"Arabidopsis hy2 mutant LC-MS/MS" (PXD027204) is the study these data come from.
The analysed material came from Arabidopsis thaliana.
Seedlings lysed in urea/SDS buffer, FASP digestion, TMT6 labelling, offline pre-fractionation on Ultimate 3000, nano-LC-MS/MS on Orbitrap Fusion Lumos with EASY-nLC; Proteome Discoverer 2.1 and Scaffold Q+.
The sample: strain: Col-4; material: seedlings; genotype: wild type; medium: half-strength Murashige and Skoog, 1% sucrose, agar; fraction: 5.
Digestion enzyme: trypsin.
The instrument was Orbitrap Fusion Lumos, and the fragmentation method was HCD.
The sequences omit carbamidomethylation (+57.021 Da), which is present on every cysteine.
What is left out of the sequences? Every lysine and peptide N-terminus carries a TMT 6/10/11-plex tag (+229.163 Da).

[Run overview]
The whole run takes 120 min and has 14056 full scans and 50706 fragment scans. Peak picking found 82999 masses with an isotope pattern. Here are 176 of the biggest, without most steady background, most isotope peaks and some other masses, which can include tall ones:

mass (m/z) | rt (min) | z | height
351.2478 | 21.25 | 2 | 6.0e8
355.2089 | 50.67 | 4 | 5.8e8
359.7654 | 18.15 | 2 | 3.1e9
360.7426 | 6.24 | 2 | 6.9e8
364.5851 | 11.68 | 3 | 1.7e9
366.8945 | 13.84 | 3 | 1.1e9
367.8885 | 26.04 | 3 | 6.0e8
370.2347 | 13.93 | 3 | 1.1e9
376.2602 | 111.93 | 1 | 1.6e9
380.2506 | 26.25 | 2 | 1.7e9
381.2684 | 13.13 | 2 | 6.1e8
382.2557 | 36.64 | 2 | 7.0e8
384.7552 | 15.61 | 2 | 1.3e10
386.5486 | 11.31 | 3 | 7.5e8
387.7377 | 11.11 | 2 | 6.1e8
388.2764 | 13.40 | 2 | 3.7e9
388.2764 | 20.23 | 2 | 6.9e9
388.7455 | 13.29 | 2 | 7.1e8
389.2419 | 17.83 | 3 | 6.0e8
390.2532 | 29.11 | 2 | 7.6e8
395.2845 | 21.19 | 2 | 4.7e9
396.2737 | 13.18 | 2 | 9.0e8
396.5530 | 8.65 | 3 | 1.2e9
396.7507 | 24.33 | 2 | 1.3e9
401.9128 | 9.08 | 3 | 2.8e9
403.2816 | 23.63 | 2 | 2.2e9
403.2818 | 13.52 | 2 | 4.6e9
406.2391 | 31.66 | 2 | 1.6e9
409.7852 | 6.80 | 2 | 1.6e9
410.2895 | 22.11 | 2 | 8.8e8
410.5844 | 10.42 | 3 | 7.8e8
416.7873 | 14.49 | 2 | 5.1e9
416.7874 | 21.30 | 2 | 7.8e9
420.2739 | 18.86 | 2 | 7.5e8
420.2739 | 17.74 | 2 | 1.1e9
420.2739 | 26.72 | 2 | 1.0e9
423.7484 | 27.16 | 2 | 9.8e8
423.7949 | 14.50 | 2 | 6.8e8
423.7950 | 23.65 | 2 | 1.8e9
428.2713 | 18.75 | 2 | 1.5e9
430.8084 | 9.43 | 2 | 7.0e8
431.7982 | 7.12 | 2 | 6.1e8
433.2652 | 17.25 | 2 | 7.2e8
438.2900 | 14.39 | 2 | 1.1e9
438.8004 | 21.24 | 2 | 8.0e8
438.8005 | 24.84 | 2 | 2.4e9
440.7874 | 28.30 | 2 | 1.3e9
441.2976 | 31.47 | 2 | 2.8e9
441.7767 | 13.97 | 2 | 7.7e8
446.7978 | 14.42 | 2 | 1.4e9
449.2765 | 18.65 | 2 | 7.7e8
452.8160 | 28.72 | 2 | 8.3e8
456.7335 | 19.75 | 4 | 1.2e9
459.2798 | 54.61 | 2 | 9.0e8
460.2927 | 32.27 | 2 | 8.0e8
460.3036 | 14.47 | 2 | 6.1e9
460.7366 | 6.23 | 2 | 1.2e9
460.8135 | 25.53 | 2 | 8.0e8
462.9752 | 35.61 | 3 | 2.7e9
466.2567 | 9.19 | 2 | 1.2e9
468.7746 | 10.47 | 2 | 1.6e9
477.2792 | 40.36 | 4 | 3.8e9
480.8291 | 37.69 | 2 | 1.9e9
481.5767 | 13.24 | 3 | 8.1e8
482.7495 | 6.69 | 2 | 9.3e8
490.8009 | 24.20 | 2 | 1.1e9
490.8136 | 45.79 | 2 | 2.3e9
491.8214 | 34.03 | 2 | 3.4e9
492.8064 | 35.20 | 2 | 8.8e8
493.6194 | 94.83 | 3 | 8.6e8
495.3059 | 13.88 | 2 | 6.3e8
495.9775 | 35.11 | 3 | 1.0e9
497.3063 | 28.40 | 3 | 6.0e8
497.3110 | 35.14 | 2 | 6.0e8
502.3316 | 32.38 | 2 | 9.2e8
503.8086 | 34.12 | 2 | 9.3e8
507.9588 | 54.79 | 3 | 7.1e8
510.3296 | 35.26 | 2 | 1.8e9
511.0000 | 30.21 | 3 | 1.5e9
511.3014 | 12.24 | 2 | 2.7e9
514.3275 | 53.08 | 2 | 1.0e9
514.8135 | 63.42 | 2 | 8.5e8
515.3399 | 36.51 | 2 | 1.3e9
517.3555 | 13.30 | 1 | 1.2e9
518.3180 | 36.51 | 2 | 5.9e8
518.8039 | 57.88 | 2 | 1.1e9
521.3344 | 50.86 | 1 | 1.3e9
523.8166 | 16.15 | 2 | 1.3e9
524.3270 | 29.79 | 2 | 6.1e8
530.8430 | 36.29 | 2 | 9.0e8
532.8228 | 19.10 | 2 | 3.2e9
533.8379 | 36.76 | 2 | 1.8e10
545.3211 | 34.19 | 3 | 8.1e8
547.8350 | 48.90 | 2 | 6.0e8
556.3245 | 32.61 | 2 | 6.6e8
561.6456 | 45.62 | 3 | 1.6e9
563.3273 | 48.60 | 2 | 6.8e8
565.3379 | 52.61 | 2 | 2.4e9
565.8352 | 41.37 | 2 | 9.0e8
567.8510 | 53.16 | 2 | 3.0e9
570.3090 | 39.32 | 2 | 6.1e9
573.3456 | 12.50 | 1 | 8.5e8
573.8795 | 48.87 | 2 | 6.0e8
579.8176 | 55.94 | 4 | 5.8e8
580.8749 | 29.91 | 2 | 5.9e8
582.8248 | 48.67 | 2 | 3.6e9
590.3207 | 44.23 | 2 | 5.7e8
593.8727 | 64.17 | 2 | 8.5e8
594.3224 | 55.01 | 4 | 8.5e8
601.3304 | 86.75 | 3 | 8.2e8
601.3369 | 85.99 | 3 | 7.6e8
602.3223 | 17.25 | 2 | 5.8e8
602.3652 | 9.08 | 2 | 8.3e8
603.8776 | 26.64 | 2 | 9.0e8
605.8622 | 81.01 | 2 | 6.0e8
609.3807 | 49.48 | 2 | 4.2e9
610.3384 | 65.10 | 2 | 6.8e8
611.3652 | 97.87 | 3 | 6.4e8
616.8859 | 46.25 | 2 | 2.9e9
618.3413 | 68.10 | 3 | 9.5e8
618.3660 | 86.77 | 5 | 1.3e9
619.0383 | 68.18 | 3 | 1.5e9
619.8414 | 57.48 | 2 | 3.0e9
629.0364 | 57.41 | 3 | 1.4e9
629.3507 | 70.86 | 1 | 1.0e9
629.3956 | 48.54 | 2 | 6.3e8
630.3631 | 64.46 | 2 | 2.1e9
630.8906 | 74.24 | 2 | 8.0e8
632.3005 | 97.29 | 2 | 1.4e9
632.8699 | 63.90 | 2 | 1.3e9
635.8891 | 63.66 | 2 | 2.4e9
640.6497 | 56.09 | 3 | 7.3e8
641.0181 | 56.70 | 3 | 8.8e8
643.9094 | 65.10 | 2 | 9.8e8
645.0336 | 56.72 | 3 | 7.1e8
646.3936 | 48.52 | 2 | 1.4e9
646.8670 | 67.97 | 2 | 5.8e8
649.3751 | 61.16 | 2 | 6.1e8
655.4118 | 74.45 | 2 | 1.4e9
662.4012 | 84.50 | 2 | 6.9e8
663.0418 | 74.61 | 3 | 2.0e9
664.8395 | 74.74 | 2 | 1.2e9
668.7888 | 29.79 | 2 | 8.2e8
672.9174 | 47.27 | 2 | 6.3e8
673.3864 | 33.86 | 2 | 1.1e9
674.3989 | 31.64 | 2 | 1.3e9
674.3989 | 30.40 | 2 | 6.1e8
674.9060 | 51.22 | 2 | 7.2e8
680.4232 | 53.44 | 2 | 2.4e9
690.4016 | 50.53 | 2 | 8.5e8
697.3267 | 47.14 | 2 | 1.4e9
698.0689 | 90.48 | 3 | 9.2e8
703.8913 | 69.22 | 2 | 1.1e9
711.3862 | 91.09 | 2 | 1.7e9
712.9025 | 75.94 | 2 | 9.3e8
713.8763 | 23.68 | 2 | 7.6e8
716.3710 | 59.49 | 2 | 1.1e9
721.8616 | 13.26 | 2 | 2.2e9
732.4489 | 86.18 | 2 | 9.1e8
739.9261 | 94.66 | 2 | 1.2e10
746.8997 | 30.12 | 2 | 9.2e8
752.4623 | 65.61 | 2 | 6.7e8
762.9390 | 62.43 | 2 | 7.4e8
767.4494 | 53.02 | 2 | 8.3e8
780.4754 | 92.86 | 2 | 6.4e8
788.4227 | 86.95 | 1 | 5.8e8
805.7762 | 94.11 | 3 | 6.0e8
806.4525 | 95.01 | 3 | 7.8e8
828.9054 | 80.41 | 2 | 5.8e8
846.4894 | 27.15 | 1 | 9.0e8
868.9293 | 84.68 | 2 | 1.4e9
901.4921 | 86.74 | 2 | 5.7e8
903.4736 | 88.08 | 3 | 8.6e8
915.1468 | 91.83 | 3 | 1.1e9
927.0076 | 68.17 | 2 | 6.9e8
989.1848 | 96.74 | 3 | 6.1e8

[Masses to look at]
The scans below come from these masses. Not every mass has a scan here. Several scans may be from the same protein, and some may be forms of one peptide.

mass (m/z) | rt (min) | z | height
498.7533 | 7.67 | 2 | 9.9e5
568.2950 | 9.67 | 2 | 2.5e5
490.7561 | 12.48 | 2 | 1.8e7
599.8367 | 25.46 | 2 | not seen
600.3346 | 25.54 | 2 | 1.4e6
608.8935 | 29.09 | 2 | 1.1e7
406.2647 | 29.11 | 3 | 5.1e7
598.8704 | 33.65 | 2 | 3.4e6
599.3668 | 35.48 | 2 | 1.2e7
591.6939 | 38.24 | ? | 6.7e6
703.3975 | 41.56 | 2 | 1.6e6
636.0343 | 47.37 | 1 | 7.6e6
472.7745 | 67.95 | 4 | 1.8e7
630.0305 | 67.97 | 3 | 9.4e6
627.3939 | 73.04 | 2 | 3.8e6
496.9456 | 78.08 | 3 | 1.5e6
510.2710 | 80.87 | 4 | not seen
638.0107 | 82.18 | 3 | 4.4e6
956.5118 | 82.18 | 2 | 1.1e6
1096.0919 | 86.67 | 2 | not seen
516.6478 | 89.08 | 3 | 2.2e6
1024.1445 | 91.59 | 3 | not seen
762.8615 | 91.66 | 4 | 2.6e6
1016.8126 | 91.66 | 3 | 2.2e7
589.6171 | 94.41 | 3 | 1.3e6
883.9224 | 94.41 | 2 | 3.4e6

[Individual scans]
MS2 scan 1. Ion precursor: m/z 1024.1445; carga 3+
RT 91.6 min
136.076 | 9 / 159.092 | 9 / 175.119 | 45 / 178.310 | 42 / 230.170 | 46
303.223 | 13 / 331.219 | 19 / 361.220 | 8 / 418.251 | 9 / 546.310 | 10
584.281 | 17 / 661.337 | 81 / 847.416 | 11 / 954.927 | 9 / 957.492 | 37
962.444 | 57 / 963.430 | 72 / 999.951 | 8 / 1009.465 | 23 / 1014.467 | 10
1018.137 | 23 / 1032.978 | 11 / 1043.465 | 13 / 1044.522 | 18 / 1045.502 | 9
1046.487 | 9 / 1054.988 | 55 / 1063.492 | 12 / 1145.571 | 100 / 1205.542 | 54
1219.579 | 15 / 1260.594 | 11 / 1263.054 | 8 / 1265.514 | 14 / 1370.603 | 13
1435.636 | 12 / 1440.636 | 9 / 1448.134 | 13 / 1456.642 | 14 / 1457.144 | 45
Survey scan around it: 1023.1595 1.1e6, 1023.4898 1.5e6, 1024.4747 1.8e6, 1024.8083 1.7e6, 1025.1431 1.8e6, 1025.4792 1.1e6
Assignments: y1 (175.119) | y3 (361.220) | y8 (957.492) | y9 (1044.522) | y10 (1145.571) | y17++ (954.927) | y19++ (1054.988) | y21++ (1205.542) | y22++ (1263.054) | y24++ (1370.603) | b1 (331.219) | b2 (418.251) | b3 (546.310) | b4 (661.337) | b5 (847.416) | b6 (962.444) | b7 (1063.492) | b9 (1219.579) | a1 (303.223) | precursor-H2O+++ (1018.137) | Imm-Y (136.076) | Imm-W (159.092) | tag ion (230.170)
Call: TSQDWDTVGYTASFDTSPGQWQSVR + a sodium ion in place of a proton (+21.982 Da) (site open)
Probability: 90%
Could also be: none close
From: NAD(P)-binding Rossmann-fold superfamily protein (At4g18810, F4JRN8)

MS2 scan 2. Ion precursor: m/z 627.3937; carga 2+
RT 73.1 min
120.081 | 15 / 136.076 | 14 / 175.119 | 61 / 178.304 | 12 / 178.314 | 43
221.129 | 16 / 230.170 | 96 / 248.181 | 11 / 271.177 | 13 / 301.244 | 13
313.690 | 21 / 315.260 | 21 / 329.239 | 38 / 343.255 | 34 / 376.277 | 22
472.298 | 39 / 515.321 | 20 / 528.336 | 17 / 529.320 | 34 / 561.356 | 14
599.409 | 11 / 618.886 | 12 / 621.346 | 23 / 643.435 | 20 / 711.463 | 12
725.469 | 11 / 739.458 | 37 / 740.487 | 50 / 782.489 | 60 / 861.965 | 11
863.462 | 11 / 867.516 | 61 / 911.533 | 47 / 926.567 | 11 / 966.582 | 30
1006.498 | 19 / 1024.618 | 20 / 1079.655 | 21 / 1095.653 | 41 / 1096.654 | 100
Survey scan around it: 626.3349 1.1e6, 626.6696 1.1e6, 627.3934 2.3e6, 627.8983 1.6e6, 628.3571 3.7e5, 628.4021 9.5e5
Assignments: y1 (175.119) | y6 (725.469) | y7 (782.489) | y8 (911.533) | b1 (343.255) | b2 (472.298) | b3 (529.320) | b5 (739.458) | b6 (867.516) | b7 (966.582) | y2-NH3 (271.177) | a1 (315.260) | a5 (711.463) | precursor-NH3++ (618.886) | tag ion (230.170)
Call: LEGPIQVLR
Probability: 50%
Could also be: IEGPIQVLR (prob. 50%)
I/L variants: identical fragment masses.
From: BEACH domain-containing protein C2 (BCHC2, F4IG73)

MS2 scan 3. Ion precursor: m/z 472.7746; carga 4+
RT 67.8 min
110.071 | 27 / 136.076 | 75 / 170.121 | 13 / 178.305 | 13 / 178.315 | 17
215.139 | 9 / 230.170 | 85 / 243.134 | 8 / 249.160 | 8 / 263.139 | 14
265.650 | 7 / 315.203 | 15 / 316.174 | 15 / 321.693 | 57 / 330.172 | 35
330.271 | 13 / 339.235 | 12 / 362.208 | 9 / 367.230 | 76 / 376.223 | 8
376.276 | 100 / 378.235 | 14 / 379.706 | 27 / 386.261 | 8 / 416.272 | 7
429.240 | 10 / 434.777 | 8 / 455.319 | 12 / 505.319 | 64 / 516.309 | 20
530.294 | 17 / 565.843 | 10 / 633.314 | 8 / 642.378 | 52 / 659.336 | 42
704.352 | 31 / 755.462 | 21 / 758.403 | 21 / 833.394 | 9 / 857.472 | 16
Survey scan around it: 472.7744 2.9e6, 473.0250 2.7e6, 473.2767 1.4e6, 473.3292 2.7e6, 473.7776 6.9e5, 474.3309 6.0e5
Assignments: y1 (376.276) | y2 (505.319) | y3 (642.378) | y3++ (321.693) | y4 (755.462) | y4++ (378.235) | y5++ (434.777) | y6++ (516.309) | y7++ (565.843) | b1 (367.230) | b2 (530.294) | b2++ (265.650) | b3 (659.336) | b3++ (330.172) | b4 (758.403) | b4++ (379.706) | b5 (857.472) | b5++ (429.240) | a1 (339.235) | VY internal (263.139) | VVY internal (362.208) | VYL internal (376.223) | Imm-H (110.071) | Imm-Y (136.076) | tag ion (230.170)
Call: HYEVVYLIHEK
Probability: 99%
Could also be: none close
From: Protein REGULATOR OF FATTY ACID COMPOSITION 3, chloroplastic (RFC3, Q948R9)

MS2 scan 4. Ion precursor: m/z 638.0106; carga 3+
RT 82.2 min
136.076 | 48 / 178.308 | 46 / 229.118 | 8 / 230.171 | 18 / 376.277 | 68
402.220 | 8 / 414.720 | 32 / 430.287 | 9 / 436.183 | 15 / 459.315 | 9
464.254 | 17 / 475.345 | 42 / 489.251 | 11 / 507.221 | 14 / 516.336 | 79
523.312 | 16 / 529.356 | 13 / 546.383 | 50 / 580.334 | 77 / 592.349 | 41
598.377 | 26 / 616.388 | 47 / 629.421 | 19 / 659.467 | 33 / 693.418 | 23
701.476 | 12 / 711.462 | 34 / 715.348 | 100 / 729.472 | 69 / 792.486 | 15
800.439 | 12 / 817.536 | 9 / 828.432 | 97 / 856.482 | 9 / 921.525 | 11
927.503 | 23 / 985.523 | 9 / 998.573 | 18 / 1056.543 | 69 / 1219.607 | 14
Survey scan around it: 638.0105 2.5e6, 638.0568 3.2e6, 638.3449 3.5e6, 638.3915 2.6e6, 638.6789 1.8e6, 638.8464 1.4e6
Assignments: y1 (376.277) | y2 (523.312) | y3 (580.334) | y4 (693.418) | y5 (856.482) | y6 (985.523) | b2 (402.220) | b3 (489.251) | b5 (715.348) | b6 (828.432) | b7 (927.503) | b8 (1056.543) | b9 (1219.607) | y2-CH4SO (459.315) | y3-CH4SO (516.336) | y4-CH4SO (629.421) | y5-CH4SO (792.486) | y6-CH4SO (921.525) | a6 (800.439) | VE internal (229.118) | Imm-Y (136.076) | tag ion (230.171)
Call: GDSPELVEYIGM[Oxidation]K
Probability: 99%
Could also be: none close
From: NAD(P)-binding Rossmann-fold superfamily protein (At4g18810, F4JRN8)

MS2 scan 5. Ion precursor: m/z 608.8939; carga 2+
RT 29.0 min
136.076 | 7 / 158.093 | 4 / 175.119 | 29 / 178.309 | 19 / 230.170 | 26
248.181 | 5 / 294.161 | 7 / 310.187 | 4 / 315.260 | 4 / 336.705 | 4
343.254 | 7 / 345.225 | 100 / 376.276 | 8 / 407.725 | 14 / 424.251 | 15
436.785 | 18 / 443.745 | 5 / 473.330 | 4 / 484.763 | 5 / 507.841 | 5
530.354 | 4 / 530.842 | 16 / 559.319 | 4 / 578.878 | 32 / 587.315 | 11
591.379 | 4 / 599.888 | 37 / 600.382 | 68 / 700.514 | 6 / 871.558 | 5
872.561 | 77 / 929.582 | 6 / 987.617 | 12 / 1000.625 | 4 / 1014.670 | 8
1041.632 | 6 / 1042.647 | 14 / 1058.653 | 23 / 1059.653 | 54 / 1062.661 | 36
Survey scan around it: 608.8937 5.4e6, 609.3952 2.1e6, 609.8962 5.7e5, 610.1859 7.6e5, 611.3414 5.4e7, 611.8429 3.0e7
Assignments: y1 (175.119) | y3 (345.225) | b1 (343.254) | b2 (700.514) | b4 (872.561) | b4++ (436.785) | b5 (929.582) | y1-NH3 (158.093) | a1 (315.260) | precursor-H2O++ (599.888) | precursor-NH3++ (600.382) | tag ion (230.170)
Call: LKGDGLR
Probability: 90%
Could also be: none close
From: NAD(P)-binding Rossmann-fold superfamily protein (At4g18810, F4JRN8)

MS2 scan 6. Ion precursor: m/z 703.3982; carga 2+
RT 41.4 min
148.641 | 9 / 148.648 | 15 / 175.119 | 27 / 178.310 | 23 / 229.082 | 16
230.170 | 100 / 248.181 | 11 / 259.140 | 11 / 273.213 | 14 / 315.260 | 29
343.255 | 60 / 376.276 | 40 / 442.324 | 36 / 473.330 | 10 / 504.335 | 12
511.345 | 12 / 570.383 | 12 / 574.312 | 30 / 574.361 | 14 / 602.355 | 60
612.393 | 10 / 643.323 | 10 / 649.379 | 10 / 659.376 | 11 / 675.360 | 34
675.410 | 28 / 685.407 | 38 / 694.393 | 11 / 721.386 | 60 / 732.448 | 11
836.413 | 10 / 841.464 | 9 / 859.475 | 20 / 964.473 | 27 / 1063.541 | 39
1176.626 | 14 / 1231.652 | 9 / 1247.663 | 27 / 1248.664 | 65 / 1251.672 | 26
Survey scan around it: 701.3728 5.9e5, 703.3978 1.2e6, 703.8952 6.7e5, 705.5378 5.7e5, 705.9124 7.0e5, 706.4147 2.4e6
Assignments: y1 (175.119) | y7 (721.386) | y8 (836.413) | y9 (964.473) | y10 (1063.541) | b1 (343.255) | b2 (442.324) | b3 (570.383) | b4 (685.407) | b6 (859.475) | y2-NH3 (259.140) | b6-H2O (841.464) | a1 (315.260) | precursor-H2O++ (694.393) | tag ion (230.170)
Call: LVQDSSLSATR
Probability: 99%
Could also be: none close
From: Phosphatidate cytidylyltransferase, mitochondrial (At3g47630, A0A654FIA1)

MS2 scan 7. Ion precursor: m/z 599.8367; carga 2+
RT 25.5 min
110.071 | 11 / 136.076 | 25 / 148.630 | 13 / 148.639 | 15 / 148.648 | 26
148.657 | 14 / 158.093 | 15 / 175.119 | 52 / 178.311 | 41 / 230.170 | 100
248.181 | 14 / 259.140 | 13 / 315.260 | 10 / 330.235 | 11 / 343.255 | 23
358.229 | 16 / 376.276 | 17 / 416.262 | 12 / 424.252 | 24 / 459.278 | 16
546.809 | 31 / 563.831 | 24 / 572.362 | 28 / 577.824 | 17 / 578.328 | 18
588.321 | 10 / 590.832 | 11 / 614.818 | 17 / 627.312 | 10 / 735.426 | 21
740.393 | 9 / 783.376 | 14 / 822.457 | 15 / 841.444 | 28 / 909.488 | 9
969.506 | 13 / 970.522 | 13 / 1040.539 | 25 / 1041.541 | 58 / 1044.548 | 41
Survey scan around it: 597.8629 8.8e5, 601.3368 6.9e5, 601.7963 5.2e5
Assignments: y1 (175.119) | y5 (627.312) | y6 (740.393) | y7 (841.444) | b1 (358.229) | b2 (459.278) | b3 (572.362) | b4 (735.426) | b5 (822.457) | y1-NH3 (158.093) | y2-NH3 (259.140) | a1 (330.235) | precursor-H2O++ (590.832) | Imm-Y (136.076) | tag ion (230.170)
Call: QTLYSTTR
Probability: 99%
Could also be: none close
From: Mitochondrial uncoupling protein 4 (PUMP4, Q9SB52) (or a close relative)

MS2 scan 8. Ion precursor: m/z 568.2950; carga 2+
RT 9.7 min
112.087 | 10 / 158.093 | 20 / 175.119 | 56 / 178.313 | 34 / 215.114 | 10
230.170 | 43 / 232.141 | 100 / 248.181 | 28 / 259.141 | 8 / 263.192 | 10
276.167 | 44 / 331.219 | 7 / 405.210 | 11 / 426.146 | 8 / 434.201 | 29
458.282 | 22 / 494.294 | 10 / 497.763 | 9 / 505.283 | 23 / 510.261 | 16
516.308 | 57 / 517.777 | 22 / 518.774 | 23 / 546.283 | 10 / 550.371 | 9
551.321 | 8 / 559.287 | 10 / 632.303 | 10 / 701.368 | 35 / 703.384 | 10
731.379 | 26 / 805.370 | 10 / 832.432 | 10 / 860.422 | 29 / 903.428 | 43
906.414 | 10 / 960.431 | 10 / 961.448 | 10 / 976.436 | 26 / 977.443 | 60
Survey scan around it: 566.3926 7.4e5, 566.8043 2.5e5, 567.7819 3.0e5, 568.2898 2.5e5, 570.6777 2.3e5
Assignments: y1 (175.119) | y2 (276.167) | y3 (405.210) | y7 (805.370) | b1 (331.219) | b3 (505.283) | b5 (731.379) | b6 (860.422) | y1-NH3 (158.093) | y2-NH3 (259.141) | a5 (703.384) | a6 (832.432) | precursor-H2O++ (559.287) | Imm-R-NH3 (112.087) | tag ion (230.170)
Call: TSSPEETR
Probability: 99%
Could also be: none close
From: Endonuclease III homolog 2, chloroplastic (NTH2, B9DFZ0)

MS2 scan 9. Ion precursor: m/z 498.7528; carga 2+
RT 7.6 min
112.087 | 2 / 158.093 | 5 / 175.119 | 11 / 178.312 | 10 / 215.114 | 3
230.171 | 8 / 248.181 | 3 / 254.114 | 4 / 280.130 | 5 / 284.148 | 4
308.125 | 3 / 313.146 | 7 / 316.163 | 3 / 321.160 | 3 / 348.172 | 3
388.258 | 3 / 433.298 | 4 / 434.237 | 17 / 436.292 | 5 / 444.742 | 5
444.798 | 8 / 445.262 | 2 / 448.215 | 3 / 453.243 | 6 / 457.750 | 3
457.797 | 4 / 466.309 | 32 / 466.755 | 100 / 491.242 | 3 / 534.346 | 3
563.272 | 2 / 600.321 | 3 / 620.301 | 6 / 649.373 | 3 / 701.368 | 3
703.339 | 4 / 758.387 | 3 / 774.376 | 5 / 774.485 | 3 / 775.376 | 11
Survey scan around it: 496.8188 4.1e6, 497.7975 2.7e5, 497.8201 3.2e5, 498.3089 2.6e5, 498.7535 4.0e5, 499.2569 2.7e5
Assignments: y1 (175.119) | y4 (434.237) | y6 (620.301) | b3 (563.272) | y1-NH3 (158.093) | y2-NH3 (215.114) | y3-NH3 (316.163) | b4-CH4SO (600.321) | b5-CH4SO (701.368) | b6-CH4SO (758.387) | precursor-CH4SO++ (466.755) | Imm-R-NH3 (112.087) | tag ion (230.171)
Call: M[Oxidation]ADTTGR
Probability: 95%
Could also be: none close
From: Photosystem II reaction center protein J (psbJ, P56781)

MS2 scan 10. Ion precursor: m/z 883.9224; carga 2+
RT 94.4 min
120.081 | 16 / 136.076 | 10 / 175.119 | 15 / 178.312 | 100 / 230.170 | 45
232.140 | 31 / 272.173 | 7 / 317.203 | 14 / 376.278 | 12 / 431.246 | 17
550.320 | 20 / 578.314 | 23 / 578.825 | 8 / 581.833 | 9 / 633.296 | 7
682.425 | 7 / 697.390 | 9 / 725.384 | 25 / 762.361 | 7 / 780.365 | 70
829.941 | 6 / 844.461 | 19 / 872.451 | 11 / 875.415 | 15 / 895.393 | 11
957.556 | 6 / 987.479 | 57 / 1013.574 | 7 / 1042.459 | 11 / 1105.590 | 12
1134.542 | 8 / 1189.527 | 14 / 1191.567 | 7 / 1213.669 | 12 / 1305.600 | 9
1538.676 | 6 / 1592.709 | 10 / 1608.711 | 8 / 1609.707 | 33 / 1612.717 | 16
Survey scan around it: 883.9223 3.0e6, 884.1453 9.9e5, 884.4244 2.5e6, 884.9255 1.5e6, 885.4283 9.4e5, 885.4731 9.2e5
Assignments: y1 (175.119) | y2 (232.140) | y6 (633.296) | y7 (780.365) | y8 (895.393) | y9 (1042.459) | y10 (1189.527) | b1 (317.203) | b2 (431.246) | b3 (578.314) | b4 (725.384) | b5 (872.451) | b6 (987.479) | b7 (1134.542) | b8 (1191.567) | b9 (1305.600) | b12 (1592.709) | a3 (550.320) | a4 (697.390) | a5 (844.461) | precursor-NH3++ (875.415) | Imm-F (120.081) | tag ion (230.170)
Call: SNFFFDFGNTEGR
Probability: 99%
Could also be: none close
From: BEACH domain-containing protein C2 (BCHC2, F4IG73) (or a close relative)

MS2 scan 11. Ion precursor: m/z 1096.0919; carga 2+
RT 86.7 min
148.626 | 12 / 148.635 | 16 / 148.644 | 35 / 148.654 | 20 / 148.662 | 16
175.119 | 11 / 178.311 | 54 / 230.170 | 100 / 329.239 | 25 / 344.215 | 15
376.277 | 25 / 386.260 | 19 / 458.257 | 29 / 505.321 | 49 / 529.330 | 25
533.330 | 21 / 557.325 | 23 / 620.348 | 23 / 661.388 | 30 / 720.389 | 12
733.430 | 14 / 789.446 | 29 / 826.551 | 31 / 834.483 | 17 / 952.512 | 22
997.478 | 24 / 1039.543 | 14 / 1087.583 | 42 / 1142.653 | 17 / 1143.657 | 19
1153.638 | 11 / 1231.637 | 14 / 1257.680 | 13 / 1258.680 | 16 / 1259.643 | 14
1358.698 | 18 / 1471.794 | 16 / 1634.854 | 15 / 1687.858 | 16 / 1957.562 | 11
Assignments: y1 (175.119) | y8 (826.551) | y11 (1142.653) | y12 (1257.680) | b1 (344.215) | b2 (458.257) | b3 (557.325) | b4 (720.389) | a3 (529.330) | tag ion (230.170) | y11 M+1 (1143.657) | y12 M+1 (1258.680)
Call: NNVYNVDNSDAVVVGIIR isolated at M+1
Probability: 85%
Could also be: anything else (prob. 15%)
From: BEACH domain-containing protein C2 (BCHC2, F4IG73)

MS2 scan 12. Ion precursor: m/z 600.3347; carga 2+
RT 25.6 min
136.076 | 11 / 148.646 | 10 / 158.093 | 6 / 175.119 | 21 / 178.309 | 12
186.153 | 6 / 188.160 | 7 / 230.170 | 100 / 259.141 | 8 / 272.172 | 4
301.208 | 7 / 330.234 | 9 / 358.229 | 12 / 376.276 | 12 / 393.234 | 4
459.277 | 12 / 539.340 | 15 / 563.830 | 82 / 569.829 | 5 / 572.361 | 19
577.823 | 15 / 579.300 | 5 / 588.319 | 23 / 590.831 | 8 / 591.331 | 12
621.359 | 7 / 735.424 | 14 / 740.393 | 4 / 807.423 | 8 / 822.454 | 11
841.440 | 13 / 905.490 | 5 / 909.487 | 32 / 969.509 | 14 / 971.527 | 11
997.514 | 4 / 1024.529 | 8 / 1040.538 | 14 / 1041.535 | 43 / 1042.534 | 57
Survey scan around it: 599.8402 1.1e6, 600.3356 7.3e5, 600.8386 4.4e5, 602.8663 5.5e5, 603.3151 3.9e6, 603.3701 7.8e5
Assignments: y1 (175.119) | y6 (740.393) | y7 (841.440) | b1 (358.229) | b2 (459.277) | b3 (572.361) | b4 (735.424) | b5 (822.454) | y1-NH3 (158.093) | y2-NH3 (259.141) | b6-H2O (905.490) | a1 (330.234) | precursor-H2O++ (590.831) | Imm-Y (136.076) | tag ion (230.170) | precursor-H2O++ M+1 (591.331)
Call: QTLYSTTR isolated at M+1
Probability: 90%
Could also be: none close
From: Mitochondrial uncoupling protein 4 (PUMP4, Q9SB52) (or a close relative)

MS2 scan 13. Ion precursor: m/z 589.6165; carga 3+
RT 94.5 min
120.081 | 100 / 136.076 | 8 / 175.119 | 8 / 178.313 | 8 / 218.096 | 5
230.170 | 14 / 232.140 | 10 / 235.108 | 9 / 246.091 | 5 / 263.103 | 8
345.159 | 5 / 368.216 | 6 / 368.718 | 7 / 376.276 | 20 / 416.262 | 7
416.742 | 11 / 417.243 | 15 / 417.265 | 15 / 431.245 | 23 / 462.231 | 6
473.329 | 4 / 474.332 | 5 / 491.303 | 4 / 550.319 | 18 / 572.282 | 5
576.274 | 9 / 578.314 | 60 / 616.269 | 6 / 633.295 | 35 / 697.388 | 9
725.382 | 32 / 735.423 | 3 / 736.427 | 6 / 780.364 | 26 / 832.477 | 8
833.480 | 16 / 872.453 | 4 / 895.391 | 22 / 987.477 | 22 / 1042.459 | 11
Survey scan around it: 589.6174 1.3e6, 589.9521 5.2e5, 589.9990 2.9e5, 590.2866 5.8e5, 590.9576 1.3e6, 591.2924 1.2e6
Same neutral mass as scan 10, in a different charge state and at about the same time. Shared peaks include that scan's b5, b6, y1, y2, y6, y7, y8 and y9.
Assignments: y1 (175.119) | y2 (232.140) | y4 (462.231) | y5 (576.274) | y6 (633.295) | y7 (780.364) | y8 (895.391) | y9 (1042.459) | b2 (431.245) | b3 (578.314) | b4 (725.382) | b5 (872.453) | b6 (987.477) | y6-NH3 (616.269) | a3 (550.319) | a4 (697.388) | FD-CO internal (235.108) | FD internal (263.103) | Imm-F (120.081) | tag ion (230.170)
Call: SNFFFDFGNTEGR
Probability: 99%
Could also be: none close
From: BEACH domain-containing protein C2 (BCHC2, F4IG73) (or a close relative)

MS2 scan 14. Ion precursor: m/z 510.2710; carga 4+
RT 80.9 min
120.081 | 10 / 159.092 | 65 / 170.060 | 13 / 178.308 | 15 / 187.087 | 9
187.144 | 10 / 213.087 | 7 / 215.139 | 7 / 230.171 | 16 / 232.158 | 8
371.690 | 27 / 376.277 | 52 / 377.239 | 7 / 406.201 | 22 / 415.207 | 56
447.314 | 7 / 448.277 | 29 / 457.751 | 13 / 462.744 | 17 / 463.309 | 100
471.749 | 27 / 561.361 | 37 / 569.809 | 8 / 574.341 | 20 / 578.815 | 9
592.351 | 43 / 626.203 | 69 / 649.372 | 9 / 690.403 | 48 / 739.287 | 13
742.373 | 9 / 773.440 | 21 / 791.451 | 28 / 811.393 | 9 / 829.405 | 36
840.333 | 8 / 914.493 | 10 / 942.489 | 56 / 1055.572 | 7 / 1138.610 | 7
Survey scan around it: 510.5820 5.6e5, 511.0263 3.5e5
Assignments: -
Call: no confident match

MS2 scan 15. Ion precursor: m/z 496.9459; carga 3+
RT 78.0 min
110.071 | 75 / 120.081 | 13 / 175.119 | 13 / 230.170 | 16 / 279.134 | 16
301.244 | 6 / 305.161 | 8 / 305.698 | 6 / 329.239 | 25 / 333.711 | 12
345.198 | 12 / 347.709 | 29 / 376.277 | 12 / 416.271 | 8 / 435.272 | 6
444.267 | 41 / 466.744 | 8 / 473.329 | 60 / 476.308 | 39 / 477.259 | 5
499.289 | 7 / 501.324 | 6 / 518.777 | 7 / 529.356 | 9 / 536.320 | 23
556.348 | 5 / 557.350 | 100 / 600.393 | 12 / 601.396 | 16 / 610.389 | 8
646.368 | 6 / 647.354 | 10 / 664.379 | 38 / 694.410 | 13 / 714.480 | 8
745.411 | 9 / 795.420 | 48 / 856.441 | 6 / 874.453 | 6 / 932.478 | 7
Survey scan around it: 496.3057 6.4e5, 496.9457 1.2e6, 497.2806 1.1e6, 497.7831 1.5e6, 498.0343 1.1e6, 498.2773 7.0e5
Assignments: y1 (175.119) | y3 (435.272) | y4 (536.320) | y5 (664.379) | y6 (795.420) | y7 (932.478) | y7++ (466.744) | b1 (345.198) | b2 (444.267) | b3 (557.350) | b4 (694.410) | b4++ (347.709) | b6++ (477.259) | y2-NH3 (305.161) | y5-H2O (646.368) | y5-NH3 (647.354) | b7-H2O++ (518.777) | a2 (416.271) | a3 (529.356) | Imm-H (110.071) | Imm-F (120.081) | tag ion (230.170)
Call: DVLHMQTIFR
Probability: 99%
Could also be: none close
From: BEACH domain-containing protein C2 (BCHC2, F4IG73)

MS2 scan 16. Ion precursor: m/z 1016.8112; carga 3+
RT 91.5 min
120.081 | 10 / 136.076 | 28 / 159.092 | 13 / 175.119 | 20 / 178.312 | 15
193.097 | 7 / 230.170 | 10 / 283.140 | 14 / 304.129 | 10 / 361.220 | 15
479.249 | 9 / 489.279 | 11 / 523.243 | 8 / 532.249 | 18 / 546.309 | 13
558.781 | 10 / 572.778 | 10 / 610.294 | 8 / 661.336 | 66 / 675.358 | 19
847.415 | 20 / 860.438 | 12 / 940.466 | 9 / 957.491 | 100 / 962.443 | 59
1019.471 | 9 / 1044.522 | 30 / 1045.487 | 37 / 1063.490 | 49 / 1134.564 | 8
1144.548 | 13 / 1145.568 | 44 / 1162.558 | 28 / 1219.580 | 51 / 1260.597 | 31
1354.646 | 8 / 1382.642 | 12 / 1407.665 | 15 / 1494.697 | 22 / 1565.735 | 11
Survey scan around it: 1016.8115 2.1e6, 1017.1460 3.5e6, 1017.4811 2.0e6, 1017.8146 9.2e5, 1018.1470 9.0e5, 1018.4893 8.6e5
Relative to scan 1, the neutral mass is about 22.00 Da lighter. Shared peaks include scan 1's b6, b7, b9, y1, y3, y8, y9 and y10.
Assignments: y1 (175.119) | y3 (361.220) | y4 (489.279) | y5 (675.358) | y7 (860.438) | y8 (957.491) | y8++ (479.249) | y9 (1044.522) | y10 (1145.568) | y11 (1260.597) | y12 (1407.665) | y13 (1494.697) | y14 (1565.735) | b3 (546.309) | b4 (661.336) | b5 (847.415) | b6 (962.443) | b7 (1063.490) | b8 (1162.558) | b9 (1219.580) | b10 (1382.642) | y8-NH3 (940.466) | b7-H2O (1045.487) | b8-H2O (1144.548) | a8 (1134.564) | a10 (1354.646) | PGQ internal (283.140) | Imm-F (120.081) | Imm-Y (136.076) | Imm-W (159.092) | tag ion (230.170)
Call: TSQDWDTVGYTASFDTSPGQWQSVR
Probability: 99%
Could also be: none close
From: NAD(P)-binding Rossmann-fold superfamily protein (At4g18810, F4JRN8)

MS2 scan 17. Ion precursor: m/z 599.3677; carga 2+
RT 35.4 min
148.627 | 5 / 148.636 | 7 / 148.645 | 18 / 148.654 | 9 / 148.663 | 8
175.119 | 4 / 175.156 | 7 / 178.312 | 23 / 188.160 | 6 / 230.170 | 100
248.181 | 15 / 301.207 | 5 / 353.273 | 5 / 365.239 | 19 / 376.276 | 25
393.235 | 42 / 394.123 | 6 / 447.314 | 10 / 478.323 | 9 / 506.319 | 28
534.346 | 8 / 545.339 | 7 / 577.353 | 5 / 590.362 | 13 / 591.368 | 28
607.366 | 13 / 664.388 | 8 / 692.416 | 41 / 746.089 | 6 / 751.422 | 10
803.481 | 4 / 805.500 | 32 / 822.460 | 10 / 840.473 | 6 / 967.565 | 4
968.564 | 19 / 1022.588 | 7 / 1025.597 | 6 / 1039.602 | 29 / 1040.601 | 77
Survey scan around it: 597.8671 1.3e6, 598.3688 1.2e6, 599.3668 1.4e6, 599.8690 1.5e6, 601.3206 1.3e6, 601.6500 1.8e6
Assignments: y1 (376.276) | y2 (447.314) | y3 (534.346) | y4 (591.368) | y5 (692.416) | y6 (805.500) | b1 (393.235) | b2 (506.319) | b3 (607.366) | b4 (664.388) | b5 (751.422) | b6 (822.460) | a1 (365.239) | a2 (478.323) | precursor-H2O++ (590.362) | tag ion (230.170)
Call: YLTGSAK
Probability: 99%
Could also be: none close
From: Cinnamoyl-CoA reductase 1 (CCR1, Q9S9N9) (or a close relative)

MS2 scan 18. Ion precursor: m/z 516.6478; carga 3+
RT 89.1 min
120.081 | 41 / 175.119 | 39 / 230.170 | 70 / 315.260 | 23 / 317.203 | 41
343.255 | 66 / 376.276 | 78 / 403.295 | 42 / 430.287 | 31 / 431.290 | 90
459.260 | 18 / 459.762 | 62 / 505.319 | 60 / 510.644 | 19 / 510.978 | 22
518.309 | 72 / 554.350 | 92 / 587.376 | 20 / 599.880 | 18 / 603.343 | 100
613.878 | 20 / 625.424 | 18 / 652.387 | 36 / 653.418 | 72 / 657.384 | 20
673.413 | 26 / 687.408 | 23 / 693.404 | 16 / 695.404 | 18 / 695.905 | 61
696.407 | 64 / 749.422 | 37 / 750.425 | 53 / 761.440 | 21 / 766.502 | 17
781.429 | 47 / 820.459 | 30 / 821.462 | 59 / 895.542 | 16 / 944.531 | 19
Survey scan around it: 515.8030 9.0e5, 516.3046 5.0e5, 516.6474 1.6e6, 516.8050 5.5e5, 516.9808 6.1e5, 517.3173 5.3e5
Assignments: y1 (175.119) | y4 (518.309) | y10++ (603.343) | b1 (343.255) | b3 (587.376) | b5 (761.440) | b9++ (613.878) | b10++ (687.408) | y5-NH3 (657.384) | y8-NH3 (944.531) | a1 (315.260) | precursor-H2O+++ (510.644) | Imm-F (120.081) | tag ion (230.170) | precursor-H2O+++ M+1 (510.978)
Call: LPFSSLRPVFR
Probability: 99%
Could also be: none close
From: NAD(P)-binding Rossmann-fold superfamily protein (At4g18810, F4JRN8)

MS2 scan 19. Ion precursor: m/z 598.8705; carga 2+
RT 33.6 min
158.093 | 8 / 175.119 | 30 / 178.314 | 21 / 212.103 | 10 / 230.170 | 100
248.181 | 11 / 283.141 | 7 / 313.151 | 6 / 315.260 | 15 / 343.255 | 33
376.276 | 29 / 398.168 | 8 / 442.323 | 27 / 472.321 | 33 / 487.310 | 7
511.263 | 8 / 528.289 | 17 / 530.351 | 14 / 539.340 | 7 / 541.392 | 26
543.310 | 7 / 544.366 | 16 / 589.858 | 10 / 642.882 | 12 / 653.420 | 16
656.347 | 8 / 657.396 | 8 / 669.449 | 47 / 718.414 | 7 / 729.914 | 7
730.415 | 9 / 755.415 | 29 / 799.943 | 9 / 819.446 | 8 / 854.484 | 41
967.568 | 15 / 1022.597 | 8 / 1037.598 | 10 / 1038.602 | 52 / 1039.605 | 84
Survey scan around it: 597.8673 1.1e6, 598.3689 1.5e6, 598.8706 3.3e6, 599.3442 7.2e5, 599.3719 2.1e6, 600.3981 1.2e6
Assignments: y1 (175.119) | y5 (528.289) | y6 (656.347) | y7 (755.415) | y8 (854.484) | b1 (343.255) | b2 (442.323) | b3 (541.392) | b4 (669.449) | y1-NH3 (158.093) | y5-NH3 (511.263) | a1 (315.260) | PNA internal (283.141) | tag ion (230.170)
Call: LVVQPNAAR
Probability: 99%
Could also be: none close
From: BEACH domain-containing protein C2 (BCHC2, F4IG73)

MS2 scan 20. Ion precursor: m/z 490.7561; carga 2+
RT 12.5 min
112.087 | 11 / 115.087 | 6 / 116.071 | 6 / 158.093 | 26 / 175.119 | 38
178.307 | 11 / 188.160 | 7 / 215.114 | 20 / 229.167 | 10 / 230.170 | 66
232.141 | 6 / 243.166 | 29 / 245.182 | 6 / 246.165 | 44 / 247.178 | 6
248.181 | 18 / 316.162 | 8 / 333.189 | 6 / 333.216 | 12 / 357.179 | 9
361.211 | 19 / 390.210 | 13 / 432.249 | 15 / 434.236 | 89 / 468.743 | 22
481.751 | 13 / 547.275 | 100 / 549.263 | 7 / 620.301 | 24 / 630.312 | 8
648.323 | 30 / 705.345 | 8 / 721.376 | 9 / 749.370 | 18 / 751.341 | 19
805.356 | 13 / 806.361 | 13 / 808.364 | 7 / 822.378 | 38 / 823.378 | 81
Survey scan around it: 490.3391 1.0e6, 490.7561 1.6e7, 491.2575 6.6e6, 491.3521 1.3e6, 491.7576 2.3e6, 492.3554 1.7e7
Against scan 9, the neutral mass is about 15.99 Da lighter. Shared peaks include that scan's y1, y4 and y6. Shifted by that mass: scan 9's b3 to 547.275.
Assignments: y1 (175.119) | y2 (232.141) | y3 (333.189) | y4 (434.236) | y5 (549.263) | y6 (620.301) | b1 (361.211) | b2 (432.249) | b3 (547.275) | b4 (648.323) | b5 (749.370) | y1-NH3 (158.093) | y2-NH3 (215.114) | y3-NH3 (316.162) | b4-H2O (630.312) | a1 (333.216) | a5 (721.376) | precursor-H2O++ (481.751) | Imm-R-NH3 (112.087) | tag ion (230.170)
Call: MADTTGR
Probability: 99%
Could also be: none close
From: Photosystem II reaction center protein J (psbJ, P56781)

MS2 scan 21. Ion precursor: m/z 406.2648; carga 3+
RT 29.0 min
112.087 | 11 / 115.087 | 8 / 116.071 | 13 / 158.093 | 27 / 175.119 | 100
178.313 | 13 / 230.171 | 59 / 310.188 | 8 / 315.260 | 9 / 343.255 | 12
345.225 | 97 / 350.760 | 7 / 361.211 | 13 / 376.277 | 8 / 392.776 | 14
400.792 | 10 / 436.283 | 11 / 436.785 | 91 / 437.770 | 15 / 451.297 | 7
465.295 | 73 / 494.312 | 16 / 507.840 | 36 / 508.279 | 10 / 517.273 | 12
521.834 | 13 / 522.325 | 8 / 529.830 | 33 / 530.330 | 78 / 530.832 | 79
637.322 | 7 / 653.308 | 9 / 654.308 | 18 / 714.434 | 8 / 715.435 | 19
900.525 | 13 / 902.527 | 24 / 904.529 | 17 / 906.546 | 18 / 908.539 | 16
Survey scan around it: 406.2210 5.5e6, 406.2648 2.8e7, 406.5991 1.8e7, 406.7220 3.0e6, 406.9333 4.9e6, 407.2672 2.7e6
The same neutral mass as scan 5, in a different charge state and at about the same time. The peaks in common include that scan's b1, b4++, y1 and y3.
Assignments: y1 (175.119) | y3 (345.225) | y5 (517.273) | y6++ (437.770) | b1 (343.255) | b2++ (350.760) | b4++ (436.785) | b5++ (465.295) | b6++ (521.834) | y1-NH3 (158.093) | a1 (315.260) | Imm-R-NH3 (112.087) | tag ion (230.171)
Call: LKGDGLR
Probability: 99%
Could also be: none close
From: NAD(P)-binding Rossmann-fold superfamily protein (At4g18810, F4JRN8)

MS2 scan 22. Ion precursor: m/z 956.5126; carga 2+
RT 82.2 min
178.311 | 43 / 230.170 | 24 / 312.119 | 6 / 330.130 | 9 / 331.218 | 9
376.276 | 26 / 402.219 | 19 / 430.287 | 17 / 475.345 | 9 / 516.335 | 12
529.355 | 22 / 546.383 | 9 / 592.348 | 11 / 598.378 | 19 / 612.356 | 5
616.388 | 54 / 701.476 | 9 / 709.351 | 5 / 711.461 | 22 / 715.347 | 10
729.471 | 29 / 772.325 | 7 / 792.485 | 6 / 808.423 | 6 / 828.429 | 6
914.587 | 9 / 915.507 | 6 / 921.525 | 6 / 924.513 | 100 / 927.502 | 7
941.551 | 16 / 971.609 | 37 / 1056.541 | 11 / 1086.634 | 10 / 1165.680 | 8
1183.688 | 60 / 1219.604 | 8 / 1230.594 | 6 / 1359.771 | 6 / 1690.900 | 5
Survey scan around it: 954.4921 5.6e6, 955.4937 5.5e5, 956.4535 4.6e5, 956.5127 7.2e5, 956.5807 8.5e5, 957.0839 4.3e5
The same neutral mass as scan 4, in a different charge state and at about the same time. Shared peaks include scan 4's b2, b5, b6, b7, b8, b9 and y1.
Assignments: y1 (376.276) | b2 (402.219) | b5 (715.347) | b6 (828.429) | b7 (927.502) | b8 (1056.541) | b9 (1219.604) | y3-CH4SO (516.335) | y5-CH4SO (792.485) | y6-CH4SO (921.525) | y10-CH4SO (1359.771) | precursor-CH4SO++ (924.513) | tag ion (230.170)
Call: GDSPELVEYIGM[Oxidation]K
Probability: 90%
Could also be: none close
From: NAD(P)-binding Rossmann-fold superfamily protein (At4g18810, F4JRN8)

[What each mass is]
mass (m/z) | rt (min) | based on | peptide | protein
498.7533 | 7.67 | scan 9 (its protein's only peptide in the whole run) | M[Oxidation]ADTTGR | psbJ (rests on one peptide)
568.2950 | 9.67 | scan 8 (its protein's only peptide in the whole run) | TSSPEETR | NTH2 (rests on one peptide)
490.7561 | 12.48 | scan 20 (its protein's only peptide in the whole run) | MADTTGR | psbJ (rests on one peptide)
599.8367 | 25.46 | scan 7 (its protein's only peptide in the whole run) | QTLYSTTR | PUMP4 (or a close relative) (rests on one peptide)
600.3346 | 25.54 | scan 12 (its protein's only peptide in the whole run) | QTLYSTTR isolated at M+1 | PUMP4 (or a close relative) (rests on one peptide)
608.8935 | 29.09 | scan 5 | LKGDGLR | NAD(P)-binding Rossmann-fold superfamily protein (F4JRN8)
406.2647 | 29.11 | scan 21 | LKGDGLR | NAD(P)-binding Rossmann-fold superfamily protein (F4JRN8)
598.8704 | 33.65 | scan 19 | LVVQPNAAR | BCHC2
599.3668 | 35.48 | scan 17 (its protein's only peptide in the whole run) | YLTGSAK | CCR1 (or a close relative) (rests on one peptide)
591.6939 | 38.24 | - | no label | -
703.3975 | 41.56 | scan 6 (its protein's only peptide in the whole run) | LVQDSSLSATR | Phosphatidate cytidylyltransferase, mitochondrial (A0A654FIA1) (rests on one peptide)
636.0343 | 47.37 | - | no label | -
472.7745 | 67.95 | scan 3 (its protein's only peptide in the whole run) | HYEVVYLIHEK | RFC3 (rests on one peptide)
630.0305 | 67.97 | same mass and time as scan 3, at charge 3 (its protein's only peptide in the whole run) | HYEVVYLIHEK | RFC3 (rests on one peptide)
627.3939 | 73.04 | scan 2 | LEGPIQVLR (I or L uncertain) | BCHC2
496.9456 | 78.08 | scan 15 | DVLHMQTIFR | BCHC2
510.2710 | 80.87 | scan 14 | no label | -
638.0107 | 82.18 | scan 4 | GDSPELVEYIGM[Oxidation]K | NAD(P)-binding Rossmann-fold superfamily protein (F4JRN8)
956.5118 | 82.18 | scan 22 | GDSPELVEYIGM[Oxidation]K | NAD(P)-binding Rossmann-fold superfamily protein (F4JRN8)
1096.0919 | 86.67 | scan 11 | NNVYNVDNSDAVVVGIIR isolated at M+1 | BCHC2
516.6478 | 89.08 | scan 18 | LPFSSLRPVFR | NAD(P)-binding Rossmann-fold superfamily protein (F4JRN8)
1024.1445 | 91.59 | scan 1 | TSQDWDTVGYTASFDTSPGQWQSVR and a sodium ion in place of a proton (+21.982 Da), position not fixed by the fragments | NAD(P)-binding Rossmann-fold superfamily protein (F4JRN8)
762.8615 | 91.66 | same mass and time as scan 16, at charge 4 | TSQDWDTVGYTASFDTSPGQWQSVR | NAD(P)-binding Rossmann-fold superfamily protein (F4JRN8)
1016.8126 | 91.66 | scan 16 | TSQDWDTVGYTASFDTSPGQWQSVR | NAD(P)-binding Rossmann-fold superfamily protein (F4JRN8)
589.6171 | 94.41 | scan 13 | SNFFFDFGNTEGR | BCHC2 (or a close relative)
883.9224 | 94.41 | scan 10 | SNFFFDFGNTEGR | BCHC2 (or a close relative)

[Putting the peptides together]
- Scans 1, 4, 5, 16, 18, 21 and 22: 4 peptides of NAD(P)-binding Rossmann-fold superfamily protein (At4g18810, F4JRN8). These scans cover residues 225-237, 336-342 and 349-384 of its 627 residues.
- Scans 2, 10, 11, 13, 15 and 19: 5 peptides of BEACH domain-containing protein C2 (BCHC2, F4IG73). These scans cover residues 979-987, 1130-1147, 2240-2252, 2569-2578 and 2793-2801 of its 3001 residues. 1 of the peptides could also come from a close relative.